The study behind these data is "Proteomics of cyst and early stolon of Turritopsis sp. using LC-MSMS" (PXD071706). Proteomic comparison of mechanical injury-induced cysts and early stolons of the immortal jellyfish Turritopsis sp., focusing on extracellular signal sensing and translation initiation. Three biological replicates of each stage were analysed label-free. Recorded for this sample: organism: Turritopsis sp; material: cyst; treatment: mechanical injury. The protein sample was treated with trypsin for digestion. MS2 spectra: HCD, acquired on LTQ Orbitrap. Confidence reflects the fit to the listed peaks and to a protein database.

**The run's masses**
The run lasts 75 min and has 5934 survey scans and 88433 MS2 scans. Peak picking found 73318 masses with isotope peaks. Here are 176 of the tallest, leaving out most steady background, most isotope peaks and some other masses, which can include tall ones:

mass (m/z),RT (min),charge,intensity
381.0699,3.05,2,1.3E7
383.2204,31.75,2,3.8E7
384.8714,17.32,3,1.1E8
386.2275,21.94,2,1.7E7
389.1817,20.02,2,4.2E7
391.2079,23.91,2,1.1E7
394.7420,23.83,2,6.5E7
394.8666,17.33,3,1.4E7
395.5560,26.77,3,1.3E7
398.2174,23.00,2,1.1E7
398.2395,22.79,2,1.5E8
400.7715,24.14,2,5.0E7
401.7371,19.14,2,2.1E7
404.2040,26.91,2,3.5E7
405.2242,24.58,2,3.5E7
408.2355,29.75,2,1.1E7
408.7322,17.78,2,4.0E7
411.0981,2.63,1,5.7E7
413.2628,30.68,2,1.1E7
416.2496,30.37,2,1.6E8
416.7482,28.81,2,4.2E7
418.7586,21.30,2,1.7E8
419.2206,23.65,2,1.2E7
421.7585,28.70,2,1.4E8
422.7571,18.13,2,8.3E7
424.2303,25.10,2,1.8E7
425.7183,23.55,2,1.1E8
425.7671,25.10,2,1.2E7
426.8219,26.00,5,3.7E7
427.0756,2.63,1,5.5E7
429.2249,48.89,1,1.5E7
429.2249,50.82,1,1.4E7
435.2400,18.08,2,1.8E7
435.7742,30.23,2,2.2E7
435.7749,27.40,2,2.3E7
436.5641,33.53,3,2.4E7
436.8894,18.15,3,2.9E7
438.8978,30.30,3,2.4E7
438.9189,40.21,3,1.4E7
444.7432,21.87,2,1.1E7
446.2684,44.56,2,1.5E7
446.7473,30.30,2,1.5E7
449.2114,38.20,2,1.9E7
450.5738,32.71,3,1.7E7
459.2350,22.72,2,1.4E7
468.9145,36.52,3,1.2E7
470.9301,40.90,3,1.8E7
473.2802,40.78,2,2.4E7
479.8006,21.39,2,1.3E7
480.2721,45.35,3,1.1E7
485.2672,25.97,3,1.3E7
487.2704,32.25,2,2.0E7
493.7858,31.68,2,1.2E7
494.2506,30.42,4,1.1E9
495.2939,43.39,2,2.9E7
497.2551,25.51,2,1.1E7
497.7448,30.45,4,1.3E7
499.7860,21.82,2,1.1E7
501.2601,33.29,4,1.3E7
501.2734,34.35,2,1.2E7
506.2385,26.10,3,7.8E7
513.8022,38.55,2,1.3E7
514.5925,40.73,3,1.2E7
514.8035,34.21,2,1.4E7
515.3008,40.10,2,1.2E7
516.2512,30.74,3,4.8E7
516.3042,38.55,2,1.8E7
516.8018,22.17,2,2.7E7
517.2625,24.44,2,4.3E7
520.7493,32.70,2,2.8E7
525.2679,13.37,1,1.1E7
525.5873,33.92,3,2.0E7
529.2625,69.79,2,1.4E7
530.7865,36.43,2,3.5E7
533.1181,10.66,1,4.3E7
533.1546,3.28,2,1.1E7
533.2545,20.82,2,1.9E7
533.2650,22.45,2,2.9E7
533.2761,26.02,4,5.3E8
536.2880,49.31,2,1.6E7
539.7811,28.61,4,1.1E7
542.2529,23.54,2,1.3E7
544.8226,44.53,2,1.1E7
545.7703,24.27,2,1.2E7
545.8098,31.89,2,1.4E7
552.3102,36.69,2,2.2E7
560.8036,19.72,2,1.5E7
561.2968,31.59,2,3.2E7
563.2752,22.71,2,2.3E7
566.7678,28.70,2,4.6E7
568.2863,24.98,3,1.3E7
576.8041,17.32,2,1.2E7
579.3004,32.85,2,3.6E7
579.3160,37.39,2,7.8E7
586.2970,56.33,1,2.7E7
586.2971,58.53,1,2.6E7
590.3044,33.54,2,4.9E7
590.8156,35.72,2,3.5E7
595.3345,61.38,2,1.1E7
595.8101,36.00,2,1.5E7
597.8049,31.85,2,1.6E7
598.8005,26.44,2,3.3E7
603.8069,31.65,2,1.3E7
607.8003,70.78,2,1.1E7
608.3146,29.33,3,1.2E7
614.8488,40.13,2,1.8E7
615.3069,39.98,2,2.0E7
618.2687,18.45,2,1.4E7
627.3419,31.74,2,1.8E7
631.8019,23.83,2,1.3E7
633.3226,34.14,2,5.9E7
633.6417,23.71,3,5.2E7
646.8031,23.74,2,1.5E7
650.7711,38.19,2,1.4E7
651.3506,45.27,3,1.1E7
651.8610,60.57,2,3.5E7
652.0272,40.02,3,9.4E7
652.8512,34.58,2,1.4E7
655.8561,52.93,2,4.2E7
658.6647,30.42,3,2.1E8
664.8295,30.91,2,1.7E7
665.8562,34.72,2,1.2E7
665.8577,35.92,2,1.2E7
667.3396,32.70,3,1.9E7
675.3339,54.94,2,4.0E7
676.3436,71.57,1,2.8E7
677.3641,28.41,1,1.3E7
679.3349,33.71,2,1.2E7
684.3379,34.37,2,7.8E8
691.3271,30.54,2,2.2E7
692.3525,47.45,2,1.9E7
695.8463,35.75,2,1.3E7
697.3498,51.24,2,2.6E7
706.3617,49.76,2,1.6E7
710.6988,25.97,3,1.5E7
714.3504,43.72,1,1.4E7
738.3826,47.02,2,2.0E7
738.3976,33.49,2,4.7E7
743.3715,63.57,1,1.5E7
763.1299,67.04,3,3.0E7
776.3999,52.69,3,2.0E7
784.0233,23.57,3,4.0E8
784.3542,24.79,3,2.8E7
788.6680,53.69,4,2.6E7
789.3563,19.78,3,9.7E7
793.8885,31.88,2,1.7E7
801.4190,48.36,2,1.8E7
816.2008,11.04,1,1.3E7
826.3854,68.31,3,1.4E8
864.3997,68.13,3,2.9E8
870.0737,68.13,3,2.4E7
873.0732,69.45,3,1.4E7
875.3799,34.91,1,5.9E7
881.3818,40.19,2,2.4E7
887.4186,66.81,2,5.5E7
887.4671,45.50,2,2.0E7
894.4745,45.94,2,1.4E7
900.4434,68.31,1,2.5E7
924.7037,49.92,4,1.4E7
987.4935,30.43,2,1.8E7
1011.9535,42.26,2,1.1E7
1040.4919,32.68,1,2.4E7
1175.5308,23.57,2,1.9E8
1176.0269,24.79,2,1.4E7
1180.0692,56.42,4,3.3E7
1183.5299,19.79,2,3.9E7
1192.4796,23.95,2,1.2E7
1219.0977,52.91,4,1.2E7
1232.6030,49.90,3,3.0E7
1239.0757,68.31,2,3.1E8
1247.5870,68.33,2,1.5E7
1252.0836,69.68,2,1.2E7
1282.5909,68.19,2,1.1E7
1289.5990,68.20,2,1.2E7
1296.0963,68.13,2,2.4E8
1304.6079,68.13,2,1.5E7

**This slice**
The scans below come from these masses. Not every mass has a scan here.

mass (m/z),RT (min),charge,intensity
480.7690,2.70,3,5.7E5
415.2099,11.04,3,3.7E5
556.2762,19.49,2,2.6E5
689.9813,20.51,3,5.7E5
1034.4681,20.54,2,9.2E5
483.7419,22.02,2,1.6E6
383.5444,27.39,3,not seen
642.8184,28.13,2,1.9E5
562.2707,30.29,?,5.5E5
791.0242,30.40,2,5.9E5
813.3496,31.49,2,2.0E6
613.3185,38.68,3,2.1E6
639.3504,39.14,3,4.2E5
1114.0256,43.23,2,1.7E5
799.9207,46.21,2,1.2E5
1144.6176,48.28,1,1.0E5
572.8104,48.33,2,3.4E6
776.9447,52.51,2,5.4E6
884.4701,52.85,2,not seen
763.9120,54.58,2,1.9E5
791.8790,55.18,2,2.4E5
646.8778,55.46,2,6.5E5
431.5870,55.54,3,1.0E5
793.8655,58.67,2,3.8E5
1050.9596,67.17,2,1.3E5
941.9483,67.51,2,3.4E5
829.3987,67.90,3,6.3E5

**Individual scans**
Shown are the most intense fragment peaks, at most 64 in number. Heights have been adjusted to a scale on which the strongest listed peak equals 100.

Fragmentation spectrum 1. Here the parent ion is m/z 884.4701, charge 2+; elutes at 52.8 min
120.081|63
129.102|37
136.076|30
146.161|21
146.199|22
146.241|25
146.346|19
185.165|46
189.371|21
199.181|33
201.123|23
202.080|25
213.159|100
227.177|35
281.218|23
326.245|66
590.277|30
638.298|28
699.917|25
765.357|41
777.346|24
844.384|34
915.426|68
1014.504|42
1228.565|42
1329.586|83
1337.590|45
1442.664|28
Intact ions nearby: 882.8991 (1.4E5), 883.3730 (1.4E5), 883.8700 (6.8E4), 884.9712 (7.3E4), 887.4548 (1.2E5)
Rank 1: VILIGEEVAQYDGAYK (prob. 0.90)
What each peak is: 844.384 y7 | 915.426 y8 | 1014.504 y9 | 1329.586 y12 | 1442.664 y13 | 213.159 b2 | 326.245 b3 | 129.102 y1-H2O | 185.165 a2 | 199.181 internal IL-CO | 227.177 internal IL | 136.076 immonium Y

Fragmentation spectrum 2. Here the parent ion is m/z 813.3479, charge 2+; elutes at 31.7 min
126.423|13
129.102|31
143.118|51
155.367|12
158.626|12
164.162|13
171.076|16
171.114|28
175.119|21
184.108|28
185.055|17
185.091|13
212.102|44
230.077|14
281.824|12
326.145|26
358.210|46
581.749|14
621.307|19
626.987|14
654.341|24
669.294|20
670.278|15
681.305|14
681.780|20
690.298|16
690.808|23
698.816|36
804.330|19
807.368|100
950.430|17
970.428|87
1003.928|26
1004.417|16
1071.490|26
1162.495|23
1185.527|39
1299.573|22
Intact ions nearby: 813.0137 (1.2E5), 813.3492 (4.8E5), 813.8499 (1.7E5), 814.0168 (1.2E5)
Rank 1: DNPNNTYGEDVTMR (prob. 0.99)
What each peak is: 175.119 y1 | 621.307 y5 | 807.368 y7 | 970.428 y8 | 1071.490 y9 | 1185.527 y10 | 1299.573 y11 | 698.816 y12++ | 230.077 b2 | 690.298 y12-NH3++ | 804.330 prec-H2O++ | 184.108 internal NP-CO | 212.102 internal NP

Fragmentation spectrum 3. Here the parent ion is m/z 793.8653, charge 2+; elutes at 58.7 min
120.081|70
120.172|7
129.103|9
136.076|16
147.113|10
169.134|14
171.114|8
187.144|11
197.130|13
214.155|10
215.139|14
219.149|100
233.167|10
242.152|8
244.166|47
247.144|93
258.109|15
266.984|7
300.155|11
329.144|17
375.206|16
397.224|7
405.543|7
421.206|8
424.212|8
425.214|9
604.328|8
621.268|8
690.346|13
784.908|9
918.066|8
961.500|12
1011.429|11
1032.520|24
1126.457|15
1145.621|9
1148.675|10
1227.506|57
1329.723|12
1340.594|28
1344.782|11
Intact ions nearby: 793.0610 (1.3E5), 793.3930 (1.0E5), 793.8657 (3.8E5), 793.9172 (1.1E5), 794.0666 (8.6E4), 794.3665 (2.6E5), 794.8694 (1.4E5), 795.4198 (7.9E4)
Rank 1: VFITDNFEDMMPK (prob. 0.90)
What each peak is: 147.113 y1 | 244.166 y2 | 375.206 y3 | 621.268 y5 | 1011.429 y8 | 1126.457 y9 | 1227.506 y10 | 1340.594 y11 | 247.144 b2 | 690.346 b6 | 129.103 y1-H2O | 219.149 a2 | 187.144 internal IT-CO | 197.130 internal IT-H2O | 215.139 internal IT | 120.081 immonium F

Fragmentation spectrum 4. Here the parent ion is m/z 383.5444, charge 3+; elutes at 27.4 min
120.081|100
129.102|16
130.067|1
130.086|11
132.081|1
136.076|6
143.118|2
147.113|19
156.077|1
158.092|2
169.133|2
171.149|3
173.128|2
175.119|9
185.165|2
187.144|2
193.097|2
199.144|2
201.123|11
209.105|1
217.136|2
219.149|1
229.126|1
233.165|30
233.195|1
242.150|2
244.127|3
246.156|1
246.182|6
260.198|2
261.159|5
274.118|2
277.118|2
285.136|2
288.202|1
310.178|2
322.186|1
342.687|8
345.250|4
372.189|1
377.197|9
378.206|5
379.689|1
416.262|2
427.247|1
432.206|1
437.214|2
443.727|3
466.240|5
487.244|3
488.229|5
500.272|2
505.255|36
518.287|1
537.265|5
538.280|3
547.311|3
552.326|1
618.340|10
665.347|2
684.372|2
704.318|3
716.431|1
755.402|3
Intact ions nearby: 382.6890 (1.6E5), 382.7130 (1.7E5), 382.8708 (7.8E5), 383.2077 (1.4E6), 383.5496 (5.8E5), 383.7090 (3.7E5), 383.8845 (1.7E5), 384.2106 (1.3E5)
Rank 1: FFHGTNVVVK picked at isotope +1 (prob. 0.90)
What each peak is: 147.113 y1 | 246.182 y2 | 345.250 y3 | 173.128 y3++ | 716.431 y7 | 427.247 y8++ | 432.206 b3 | 704.318 b6 | 129.102 y1-H2O | 130.086 y1-NH3 | 372.189 internal GTNV | 120.081 immonium F

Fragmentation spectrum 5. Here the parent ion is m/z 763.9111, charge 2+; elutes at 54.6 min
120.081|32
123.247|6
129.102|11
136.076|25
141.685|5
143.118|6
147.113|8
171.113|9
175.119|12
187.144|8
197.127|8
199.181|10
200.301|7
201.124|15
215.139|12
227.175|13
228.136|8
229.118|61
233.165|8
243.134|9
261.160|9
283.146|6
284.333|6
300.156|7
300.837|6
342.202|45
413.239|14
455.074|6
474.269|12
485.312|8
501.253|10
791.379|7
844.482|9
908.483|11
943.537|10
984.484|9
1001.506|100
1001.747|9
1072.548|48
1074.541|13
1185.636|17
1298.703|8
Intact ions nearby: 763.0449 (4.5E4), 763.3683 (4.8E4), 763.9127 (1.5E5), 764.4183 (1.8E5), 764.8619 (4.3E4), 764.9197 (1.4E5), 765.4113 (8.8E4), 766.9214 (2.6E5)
Rank 1: VELIAPIAMDEGLR (prob. 0.99)
What each peak is: 175.119 y1 | 474.269 y4 | 791.379 y7 | 1001.506 y9 | 501.253 y9++ | 1072.548 y10 | 1185.636 y11 | 1298.703 y12 | 229.118 b2 | 342.202 b3 | 984.484 y9-NH3 | 201.124 a2 | 143.118 internal GL-CO | 171.113 internal GL | 199.181 internal LI-CO | 215.139 internal EL-CO | 227.175 internal LI | 243.134 internal EL | 300.156 internal EGL

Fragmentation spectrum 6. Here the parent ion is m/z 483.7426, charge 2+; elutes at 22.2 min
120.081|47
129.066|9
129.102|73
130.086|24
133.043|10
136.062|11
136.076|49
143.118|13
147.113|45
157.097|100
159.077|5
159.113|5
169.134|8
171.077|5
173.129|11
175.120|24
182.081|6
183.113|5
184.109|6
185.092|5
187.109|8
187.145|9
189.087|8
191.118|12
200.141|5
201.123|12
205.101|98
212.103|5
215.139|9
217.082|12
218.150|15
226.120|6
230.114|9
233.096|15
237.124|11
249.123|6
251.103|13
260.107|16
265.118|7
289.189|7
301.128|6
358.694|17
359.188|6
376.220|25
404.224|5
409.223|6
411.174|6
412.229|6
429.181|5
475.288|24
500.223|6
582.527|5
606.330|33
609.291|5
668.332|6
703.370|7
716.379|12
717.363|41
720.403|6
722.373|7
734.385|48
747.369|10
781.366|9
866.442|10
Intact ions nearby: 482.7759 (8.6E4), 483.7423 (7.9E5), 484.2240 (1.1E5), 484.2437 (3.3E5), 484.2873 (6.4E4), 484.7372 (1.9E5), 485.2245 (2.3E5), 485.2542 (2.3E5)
Rank 1: TMQMVSAAK (prob. 0.99)
What each peak is: 147.113 y1 | 218.150 y2 | 289.189 y3 | 376.220 y4 | 475.288 y5 | 606.330 y6 | 734.385 y7 | 233.096 b2 | 129.102 y1-H2O | 130.086 y1-NH3 | 200.141 y2-H2O | 201.123 y2-NH3 | 359.188 y4-NH3 | 716.379 y7-H2O | 717.363 y7-NH3 | 358.694 y7-H2O++ | 205.101 a2 | 212.103 internal SAA-H2O | 230.114 internal SAA

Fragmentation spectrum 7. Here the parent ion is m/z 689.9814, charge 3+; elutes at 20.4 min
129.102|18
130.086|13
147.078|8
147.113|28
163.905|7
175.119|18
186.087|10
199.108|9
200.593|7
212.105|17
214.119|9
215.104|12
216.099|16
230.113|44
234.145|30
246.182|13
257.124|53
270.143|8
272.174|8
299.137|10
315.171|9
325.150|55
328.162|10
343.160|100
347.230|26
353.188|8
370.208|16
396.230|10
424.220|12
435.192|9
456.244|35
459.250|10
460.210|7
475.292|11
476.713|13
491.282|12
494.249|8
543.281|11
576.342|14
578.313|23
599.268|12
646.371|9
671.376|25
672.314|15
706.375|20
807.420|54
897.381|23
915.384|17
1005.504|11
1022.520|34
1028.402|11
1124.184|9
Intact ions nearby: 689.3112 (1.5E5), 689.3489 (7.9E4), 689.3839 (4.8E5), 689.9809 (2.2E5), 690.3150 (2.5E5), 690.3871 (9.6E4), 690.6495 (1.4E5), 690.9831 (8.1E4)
Rank 1: TPASGANGDGSMSQTQSGSTVK (prob. 0.99)
What each peak is: 147.113 y1 | 246.182 y2 | 347.230 y3 | 491.282 y5 | 578.313 y6 | 706.375 y7 | 807.420 y8 | 1022.520 y10 | 199.108 b2 | 270.143 b3 | 915.384 b11 | 129.102 y1-H2O | 130.086 y1-NH3 | 897.381 b11-H2O | 1028.402 b12-H2O | 216.099 internal ASG

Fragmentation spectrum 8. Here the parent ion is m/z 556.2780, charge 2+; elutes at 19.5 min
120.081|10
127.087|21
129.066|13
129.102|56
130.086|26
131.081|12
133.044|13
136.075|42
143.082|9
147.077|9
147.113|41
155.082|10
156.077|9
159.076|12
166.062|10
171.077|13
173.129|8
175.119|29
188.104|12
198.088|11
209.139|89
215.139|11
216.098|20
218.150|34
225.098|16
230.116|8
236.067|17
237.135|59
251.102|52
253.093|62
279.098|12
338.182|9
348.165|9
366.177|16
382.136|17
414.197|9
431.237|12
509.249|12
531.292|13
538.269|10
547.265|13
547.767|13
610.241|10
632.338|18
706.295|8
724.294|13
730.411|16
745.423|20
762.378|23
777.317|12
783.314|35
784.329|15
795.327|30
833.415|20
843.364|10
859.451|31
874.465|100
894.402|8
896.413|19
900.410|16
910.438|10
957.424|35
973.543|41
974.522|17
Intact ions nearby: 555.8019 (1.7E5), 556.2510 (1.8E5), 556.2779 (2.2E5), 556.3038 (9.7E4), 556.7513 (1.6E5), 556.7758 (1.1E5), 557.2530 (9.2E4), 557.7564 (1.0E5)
Rank 1: DHEDLNAVAK (prob. 0.99)
What each peak is: 147.113 y1 | 218.150 y2 | 730.411 y7 | 859.451 y8 | 253.093 b2 | 382.136 b3 | 610.241 b5 | 724.294 b6 | 795.327 b7 | 894.402 b8 | 129.102 y1-H2O | 130.086 y1-NH3 | 777.317 b7-H2O | 225.098 a2 | 547.265 prec-H2O++ | 414.197 internal DLNA | 547.767 prec-H2O++ M+1

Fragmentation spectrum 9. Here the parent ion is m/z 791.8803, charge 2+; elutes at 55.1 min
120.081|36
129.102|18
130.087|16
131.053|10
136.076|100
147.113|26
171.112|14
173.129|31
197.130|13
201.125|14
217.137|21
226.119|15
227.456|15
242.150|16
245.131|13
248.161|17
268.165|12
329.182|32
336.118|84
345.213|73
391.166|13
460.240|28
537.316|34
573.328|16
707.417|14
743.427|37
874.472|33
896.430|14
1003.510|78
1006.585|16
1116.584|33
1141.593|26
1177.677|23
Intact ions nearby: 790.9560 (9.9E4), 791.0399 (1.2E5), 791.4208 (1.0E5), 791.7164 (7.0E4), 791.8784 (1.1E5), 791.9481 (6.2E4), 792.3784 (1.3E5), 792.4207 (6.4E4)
Rank 1: YGDMIEMGILDPTK (prob. 0.50) or YGDMLEMGILDPTK (prob. 0.50)
What each peak is (top candidate): 147.113 y1 | 248.161 y2 | 345.213 y3 | 460.240 y4 | 573.328 y5 | 743.427 y7 | 874.472 y8 | 1003.510 y9 | 1116.584 y10 | 336.118 b3 | 129.102 y1-H2O | 130.087 y1-NH3 | 171.112 internal GI | 217.137 internal MI-CO | 245.131 internal MI | 136.076 immonium Y

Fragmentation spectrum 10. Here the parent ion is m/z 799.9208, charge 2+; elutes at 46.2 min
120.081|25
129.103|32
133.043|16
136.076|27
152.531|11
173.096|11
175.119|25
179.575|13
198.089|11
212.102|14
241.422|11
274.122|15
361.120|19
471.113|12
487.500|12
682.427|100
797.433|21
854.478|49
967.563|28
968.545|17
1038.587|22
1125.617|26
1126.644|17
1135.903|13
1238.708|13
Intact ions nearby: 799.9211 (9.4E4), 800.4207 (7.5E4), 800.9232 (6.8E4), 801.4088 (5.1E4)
Rank 1: AEC[Carbamidomethyl]LSAIGDPSPLIR (prob. 0.99)
What each peak is: 175.119 y1 | 682.427 y6 | 854.478 y8 | 967.563 y9 | 1038.587 y10 | 1125.617 y11 | 1238.708 y12 | 361.120 b3 | 274.122 internal C[Carbamidomethyl]L | 133.043 immonium C(cam)

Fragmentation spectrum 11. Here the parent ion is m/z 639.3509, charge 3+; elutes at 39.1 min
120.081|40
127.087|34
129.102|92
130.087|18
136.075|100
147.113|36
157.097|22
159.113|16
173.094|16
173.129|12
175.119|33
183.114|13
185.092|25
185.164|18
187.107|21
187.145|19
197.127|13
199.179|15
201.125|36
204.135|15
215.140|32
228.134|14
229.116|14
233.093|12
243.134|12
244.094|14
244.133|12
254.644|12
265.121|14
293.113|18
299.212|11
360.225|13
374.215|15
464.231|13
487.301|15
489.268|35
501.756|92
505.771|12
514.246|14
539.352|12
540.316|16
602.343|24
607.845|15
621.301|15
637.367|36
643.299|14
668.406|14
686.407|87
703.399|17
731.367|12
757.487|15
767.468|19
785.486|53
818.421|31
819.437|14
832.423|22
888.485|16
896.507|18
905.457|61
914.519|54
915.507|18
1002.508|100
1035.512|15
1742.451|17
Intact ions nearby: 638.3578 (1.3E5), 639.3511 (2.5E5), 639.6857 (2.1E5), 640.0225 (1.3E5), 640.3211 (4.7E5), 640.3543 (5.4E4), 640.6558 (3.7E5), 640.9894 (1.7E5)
Rank 1: KTITLEVEPSDTIENVK (prob. 0.99)
What each peak is: 147.113 y1 | 360.225 y3 | 489.268 y4 | 602.343 y5 | 703.399 y6 | 818.421 y7 | 905.457 y8 | 1002.508 y9 | 501.756 y9++ | 686.407 b6 | 785.486 b7 | 914.519 b8 | 129.102 y1-H2O | 130.087 y1-NH3 | 539.352 b5-H2O | 668.406 b6-H2O | 767.468 b7-H2O | 896.507 b8-H2O | 757.487 a7 | 157.097 internal PS-CO | 185.092 internal PS | 187.145 internal TI-CO | 197.127 internal TI-H2O | 201.125 internal EV-CO | 215.140 internal TI | 229.116 internal EV | 243.134 internal LE | 244.094 internal EN

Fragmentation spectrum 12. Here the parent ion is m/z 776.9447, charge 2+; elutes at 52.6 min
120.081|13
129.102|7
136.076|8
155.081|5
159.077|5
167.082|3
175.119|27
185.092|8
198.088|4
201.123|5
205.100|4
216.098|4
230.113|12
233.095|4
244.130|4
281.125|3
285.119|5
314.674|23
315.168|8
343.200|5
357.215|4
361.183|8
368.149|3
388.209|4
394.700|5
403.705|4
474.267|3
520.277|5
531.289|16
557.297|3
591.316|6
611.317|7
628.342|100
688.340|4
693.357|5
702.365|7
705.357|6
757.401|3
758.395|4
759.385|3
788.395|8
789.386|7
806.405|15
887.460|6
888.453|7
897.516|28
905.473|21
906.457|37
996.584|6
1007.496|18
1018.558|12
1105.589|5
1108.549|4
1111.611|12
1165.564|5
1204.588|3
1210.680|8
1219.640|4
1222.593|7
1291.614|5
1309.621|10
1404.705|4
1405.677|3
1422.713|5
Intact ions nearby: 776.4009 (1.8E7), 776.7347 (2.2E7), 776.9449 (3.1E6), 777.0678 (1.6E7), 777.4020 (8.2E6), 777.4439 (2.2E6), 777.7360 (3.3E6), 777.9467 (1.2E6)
Rank 1: TGAIVDVPVGEGLLGR (prob. 0.90)
What each peak is: 175.119 y1 | 897.516 y9 | 996.584 y10 | 1111.611 y11 | 1210.680 y12 | 159.077 b2 | 230.113 b3 | 343.200 b4 | 557.297 b6
Further peaks fit a co-eluting peptide: KDLYANTVLSGGTTMFPGIADR/3 at m/z 776.40, with 244.130 b2 | 357.215 b3 | 361.183 y3 | 474.267 y4 | 520.277 b4 | 531.289 y5 | 591.316 b5 | 628.342 y6 | 705.357 b6 | 806.405 b7 | 905.473 b8 | 906.457 y8 | 1007.496 y9 | 1018.558 b9 | 1105.589 b10 | 1108.549 y10 | 1165.564 y11 | 1219.640 b12 | 1222.593 y12 | 1309.621 y13 | 1422.713 y14

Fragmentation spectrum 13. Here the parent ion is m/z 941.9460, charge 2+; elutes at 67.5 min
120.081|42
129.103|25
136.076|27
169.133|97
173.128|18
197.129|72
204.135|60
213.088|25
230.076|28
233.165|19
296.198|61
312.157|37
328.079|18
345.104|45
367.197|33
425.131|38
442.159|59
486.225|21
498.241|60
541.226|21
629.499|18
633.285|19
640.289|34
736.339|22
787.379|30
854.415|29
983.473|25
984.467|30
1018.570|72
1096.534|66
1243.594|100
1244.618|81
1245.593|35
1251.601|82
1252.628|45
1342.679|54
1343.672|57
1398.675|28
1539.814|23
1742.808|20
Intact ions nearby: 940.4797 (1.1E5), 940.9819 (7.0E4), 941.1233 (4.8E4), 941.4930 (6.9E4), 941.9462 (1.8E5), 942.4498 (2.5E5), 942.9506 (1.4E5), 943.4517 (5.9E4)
Rank 1: DNDPVVFLENEIMYGK (prob. 0.99)
What each peak is: 204.135 y2 | 367.197 y3 | 498.241 y4 | 854.415 y7 | 1096.534 y9 | 1243.594 y10 | 1342.679 y11 | 230.076 b2 | 345.104 b3 | 442.159 b4 | 541.226 b5 | 640.289 b6 | 129.103 y1-H2O | 328.079 b3-NH3 | 425.131 b4-NH3 | 169.133 internal PV-CO | 197.129 internal PV | 213.088 internal DP | 296.198 internal PVV | 312.157 internal DPV | 120.081 immonium F | 136.076 immonium Y | 1343.672 y11 M+1

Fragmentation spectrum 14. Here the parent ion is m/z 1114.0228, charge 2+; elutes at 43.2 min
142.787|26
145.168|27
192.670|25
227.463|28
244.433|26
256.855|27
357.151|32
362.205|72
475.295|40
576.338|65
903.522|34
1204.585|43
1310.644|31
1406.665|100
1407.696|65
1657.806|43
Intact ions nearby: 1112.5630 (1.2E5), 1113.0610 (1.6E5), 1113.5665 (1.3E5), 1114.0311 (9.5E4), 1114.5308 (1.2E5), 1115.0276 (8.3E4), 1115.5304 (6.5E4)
Rank 1: LNGGQTSYSDGEDLDVTLTGGK (prob. 0.90)
What each peak is: 362.205 y4 | 475.295 y5 | 576.338 y6 | 903.522 y9 | 1204.585 y12 | 1406.665 y14 | 357.151 internal NGGQ

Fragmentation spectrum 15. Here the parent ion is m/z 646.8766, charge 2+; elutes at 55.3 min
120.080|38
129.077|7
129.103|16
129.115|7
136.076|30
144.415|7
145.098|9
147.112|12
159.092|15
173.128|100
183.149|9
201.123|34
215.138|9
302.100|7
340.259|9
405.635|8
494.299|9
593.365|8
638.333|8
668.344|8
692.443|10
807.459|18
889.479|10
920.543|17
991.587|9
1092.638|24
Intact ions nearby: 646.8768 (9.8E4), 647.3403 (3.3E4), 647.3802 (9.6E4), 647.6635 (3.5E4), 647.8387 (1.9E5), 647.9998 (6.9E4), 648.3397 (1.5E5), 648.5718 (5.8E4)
Rank 1: TVTAIDVVYALK (prob. 0.99)
What each peak is: 147.112 y1 | 494.299 y4 | 593.365 y5 | 692.443 y6 | 807.459 y7 | 920.543 y8 | 991.587 y9 | 1092.638 y10 | 201.123 b2 | 129.103 y1-H2O | 173.128 a2 | 136.076 immonium Y

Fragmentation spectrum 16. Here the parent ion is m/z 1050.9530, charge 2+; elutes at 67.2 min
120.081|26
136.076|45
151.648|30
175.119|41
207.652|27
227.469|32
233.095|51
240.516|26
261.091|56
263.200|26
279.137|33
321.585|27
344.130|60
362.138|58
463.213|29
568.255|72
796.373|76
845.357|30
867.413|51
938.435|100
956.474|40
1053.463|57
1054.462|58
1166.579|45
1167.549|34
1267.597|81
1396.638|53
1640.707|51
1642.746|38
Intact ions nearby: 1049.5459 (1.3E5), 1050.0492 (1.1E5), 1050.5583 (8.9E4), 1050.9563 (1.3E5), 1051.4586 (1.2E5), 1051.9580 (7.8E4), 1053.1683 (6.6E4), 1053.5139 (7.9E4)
Rank 1: METVDEETLDAALDFMDR (prob. 0.99)
What each peak is: 175.119 y1 | 568.255 y4 | 796.373 y6 | 867.413 y7 | 938.435 y8 | 1053.463 y9 | 1267.597 y11 | 1396.638 y12 | 1640.707 y14 | 261.091 b2 | 362.138 b3 | 344.130 b3-H2O | 233.095 a2 | 120.081 immonium F | 1054.462 y9 M+1

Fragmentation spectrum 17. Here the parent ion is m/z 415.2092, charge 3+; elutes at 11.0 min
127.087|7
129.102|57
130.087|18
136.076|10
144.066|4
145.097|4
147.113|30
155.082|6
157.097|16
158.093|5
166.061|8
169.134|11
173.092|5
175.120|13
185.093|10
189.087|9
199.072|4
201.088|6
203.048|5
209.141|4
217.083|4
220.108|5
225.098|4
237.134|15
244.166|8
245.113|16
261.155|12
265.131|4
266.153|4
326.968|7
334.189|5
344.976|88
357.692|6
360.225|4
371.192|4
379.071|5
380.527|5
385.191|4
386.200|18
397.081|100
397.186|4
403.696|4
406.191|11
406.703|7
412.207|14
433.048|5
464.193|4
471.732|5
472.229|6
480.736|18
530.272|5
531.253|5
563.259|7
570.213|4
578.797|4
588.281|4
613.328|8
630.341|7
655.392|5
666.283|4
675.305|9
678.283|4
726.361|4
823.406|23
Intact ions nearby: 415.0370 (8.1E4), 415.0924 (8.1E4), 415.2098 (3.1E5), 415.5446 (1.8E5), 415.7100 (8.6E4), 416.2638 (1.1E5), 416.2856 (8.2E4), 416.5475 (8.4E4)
Rank 1: SPVHPNDHVNK (prob. 0.99)
What each peak is: 147.113 y1 | 261.155 y2 | 360.225 y3 | 726.361 y6 | 823.406 y7 | 412.207 y7++ | 480.736 y8++ | 530.272 y9++ | 578.797 y10++ | 386.200 y10+++ | 185.093 b2 | 129.102 y1-H2O | 130.087 y1-NH3 | 403.696 y7-NH3++ | 471.732 y8-H2O++ | 266.153 b3-H2O | 157.097 a2 | 334.189 internal PVH | 563.259 internal PNDHV

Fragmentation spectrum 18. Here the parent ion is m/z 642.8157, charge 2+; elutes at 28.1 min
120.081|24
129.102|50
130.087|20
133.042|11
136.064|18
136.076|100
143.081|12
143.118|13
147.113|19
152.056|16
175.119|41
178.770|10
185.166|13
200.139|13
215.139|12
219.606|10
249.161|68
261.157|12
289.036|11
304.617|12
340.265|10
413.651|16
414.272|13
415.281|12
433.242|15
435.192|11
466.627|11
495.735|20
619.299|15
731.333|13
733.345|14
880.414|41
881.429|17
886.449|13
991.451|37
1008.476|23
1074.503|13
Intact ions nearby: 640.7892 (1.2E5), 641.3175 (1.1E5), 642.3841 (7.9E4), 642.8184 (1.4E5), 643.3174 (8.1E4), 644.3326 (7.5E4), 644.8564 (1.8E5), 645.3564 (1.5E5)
Rank 1: IYQFNGETANK (prob. 0.98)
What each peak is: 147.113 y1 | 261.157 y2 | 433.242 y4 | 619.299 y6 | 733.345 y7 | 880.414 y8 | 1008.476 y9 | 129.102 y1-H2O | 130.087 y1-NH3 | 991.451 y9-NH3 | 495.735 y9-H2O++ | 249.161 a2 | 120.081 immonium F | 136.076 immonium Y

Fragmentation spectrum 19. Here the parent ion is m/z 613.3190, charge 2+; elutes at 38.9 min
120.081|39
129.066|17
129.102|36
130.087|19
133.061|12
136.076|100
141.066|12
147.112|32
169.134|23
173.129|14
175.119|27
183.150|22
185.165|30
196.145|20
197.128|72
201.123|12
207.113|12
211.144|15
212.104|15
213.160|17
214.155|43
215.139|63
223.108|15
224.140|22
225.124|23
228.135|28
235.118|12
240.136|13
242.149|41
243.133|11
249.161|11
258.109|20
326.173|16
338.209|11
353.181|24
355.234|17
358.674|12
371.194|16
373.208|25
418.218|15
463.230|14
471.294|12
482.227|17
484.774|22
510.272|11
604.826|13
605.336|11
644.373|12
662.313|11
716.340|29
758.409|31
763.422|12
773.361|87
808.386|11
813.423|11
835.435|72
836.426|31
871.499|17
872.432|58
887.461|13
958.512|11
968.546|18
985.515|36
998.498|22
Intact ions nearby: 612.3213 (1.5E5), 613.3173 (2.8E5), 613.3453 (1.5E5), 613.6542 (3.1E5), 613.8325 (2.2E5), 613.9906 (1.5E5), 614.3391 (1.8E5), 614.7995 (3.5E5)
Rank 1: VQYPVEHPEK (prob. 0.98)
What each peak is: 147.112 y1 | 373.208 y3 | 510.272 y4 | 835.435 y7 | 418.218 y7++ | 998.498 y8 | 228.135 b2 | 129.102 y1-H2O | 130.087 y1-NH3 | 326.173 internal PVE | 463.230 internal PVEH | 136.076 immonium Y

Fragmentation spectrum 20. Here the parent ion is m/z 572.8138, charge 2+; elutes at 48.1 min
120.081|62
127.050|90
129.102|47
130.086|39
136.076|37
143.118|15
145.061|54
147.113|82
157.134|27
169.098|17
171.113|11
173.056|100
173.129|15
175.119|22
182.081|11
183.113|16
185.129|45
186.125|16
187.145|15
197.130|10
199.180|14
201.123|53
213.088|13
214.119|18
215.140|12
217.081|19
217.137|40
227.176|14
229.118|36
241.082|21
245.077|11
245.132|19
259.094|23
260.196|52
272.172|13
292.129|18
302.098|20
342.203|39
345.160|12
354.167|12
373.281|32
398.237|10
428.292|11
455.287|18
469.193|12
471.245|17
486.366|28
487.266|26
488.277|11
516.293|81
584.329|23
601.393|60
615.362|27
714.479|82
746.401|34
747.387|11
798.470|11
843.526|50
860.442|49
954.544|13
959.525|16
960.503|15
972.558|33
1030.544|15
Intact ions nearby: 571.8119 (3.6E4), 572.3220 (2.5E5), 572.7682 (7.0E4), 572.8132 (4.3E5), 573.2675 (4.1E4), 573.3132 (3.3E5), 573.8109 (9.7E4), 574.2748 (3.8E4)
Rank 1: GDEELDLLIK (prob. 0.99)
What each peak is: 147.113 y1 | 260.196 y2 | 373.281 y3 | 486.366 y4 | 601.393 y5 | 714.479 y6 | 843.526 y7 | 972.558 y8 | 173.056 b2 | 302.098 b3 | 129.102 y1-H2O | 130.086 y1-NH3 | 954.544 y8-H2O | 145.061 a2 | 342.203 internal LDL | 455.287 internal LDLL | 471.245 internal ELDL

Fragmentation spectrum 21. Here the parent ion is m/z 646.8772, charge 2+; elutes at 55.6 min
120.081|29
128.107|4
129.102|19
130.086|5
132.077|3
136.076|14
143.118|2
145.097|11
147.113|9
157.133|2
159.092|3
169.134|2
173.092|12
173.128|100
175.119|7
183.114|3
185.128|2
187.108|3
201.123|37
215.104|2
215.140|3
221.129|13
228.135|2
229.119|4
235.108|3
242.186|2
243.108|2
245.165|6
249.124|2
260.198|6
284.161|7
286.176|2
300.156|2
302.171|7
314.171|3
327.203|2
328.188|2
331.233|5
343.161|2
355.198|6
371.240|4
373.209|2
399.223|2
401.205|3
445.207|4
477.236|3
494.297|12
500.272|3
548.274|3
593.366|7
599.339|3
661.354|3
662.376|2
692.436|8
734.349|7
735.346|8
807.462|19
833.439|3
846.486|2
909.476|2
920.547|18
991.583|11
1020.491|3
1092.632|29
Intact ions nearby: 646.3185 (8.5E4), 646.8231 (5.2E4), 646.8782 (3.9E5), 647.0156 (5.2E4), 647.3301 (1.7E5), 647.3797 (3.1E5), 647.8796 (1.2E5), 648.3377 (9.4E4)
Same precursor as scan 15 and at about the same time. Shared peaks include that scan's y1, y4, y5, y6, y7, y8, y9 and y10.
Rank 1: TVTAIDVVYALK (prob. 0.99)
What each peak is: 147.113 y1 | 260.198 y2 | 331.233 y3 | 494.297 y4 | 593.366 y5 | 692.436 y6 | 807.462 y7 | 920.547 y8 | 991.583 y9 | 1092.632 y10 | 201.123 b2 | 302.171 b3 | 373.209 b4 | 129.102 y1-H2O | 130.086 y1-NH3 | 242.186 y2-H2O | 183.114 b2-H2O | 284.161 b3-H2O | 355.198 b4-H2O | 173.128 a2 | 145.097 internal TA-CO | 157.133 internal AI-CO | 173.092 internal TA | 185.128 internal AI | 187.108 internal DV-CO | 215.104 internal DV | 229.119 internal ID | 235.108 internal YA | 286.176 internal TAI | 300.156 internal AID | 314.171 internal DVV | 328.188 internal IDV | 399.223 internal AIDV | 401.205 internal TAID | 477.236 internal DVVY | 136.076 immonium Y

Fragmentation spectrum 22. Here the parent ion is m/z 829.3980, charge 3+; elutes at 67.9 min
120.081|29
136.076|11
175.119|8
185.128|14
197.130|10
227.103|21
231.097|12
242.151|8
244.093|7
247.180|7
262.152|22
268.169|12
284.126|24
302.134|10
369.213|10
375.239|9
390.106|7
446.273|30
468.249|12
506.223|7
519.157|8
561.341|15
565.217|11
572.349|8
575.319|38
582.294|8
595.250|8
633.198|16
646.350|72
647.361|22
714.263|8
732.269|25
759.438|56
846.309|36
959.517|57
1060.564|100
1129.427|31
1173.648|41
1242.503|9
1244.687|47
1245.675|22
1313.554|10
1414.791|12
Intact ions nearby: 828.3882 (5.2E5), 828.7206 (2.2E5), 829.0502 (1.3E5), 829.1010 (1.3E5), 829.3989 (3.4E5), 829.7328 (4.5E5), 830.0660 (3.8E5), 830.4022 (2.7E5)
Rank 1: unassigned

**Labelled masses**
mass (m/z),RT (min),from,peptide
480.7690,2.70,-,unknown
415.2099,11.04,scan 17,SPVHPNDHVNK
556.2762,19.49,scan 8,DHEDLNAVAK
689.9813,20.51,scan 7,TPASGANGDGSMSQTQSGSTVK
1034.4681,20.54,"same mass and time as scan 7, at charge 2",TPASGANGDGSMSQTQSGSTVK
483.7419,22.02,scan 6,TMQMVSAAK
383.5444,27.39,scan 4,FFHGTNVVVK picked at isotope +1
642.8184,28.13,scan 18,IYQFNGETANK
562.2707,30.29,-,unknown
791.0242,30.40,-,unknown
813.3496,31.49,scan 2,DNPNNTYGEDVTMR
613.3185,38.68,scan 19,VQYPVEHPEK
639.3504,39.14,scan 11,KTITLEVEPSDTIENVK
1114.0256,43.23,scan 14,LNGGQTSYSDGEDLDVTLTGGK
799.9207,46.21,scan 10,AEC[Carbamidomethyl]LSAIGDPSPLIR
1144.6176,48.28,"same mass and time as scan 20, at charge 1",GDEELDLLIK
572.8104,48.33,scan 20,GDEELDLLIK
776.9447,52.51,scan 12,TGAIVDVPVGEGLLGR
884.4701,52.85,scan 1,VILIGEEVAQYDGAYK
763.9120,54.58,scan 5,VELIAPIAMDEGLR
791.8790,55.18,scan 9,YGDMIEMGILDPTK (I or L uncertain)
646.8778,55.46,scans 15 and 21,TVTAIDVVYALK
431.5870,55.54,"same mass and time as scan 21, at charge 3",TVTAIDVVYALK
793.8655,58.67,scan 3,VFITDNFEDMMPK
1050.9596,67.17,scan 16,METVDEETLDAALDFMDR
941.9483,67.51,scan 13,DNDPVVFLENEIMYGK
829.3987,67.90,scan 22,unknown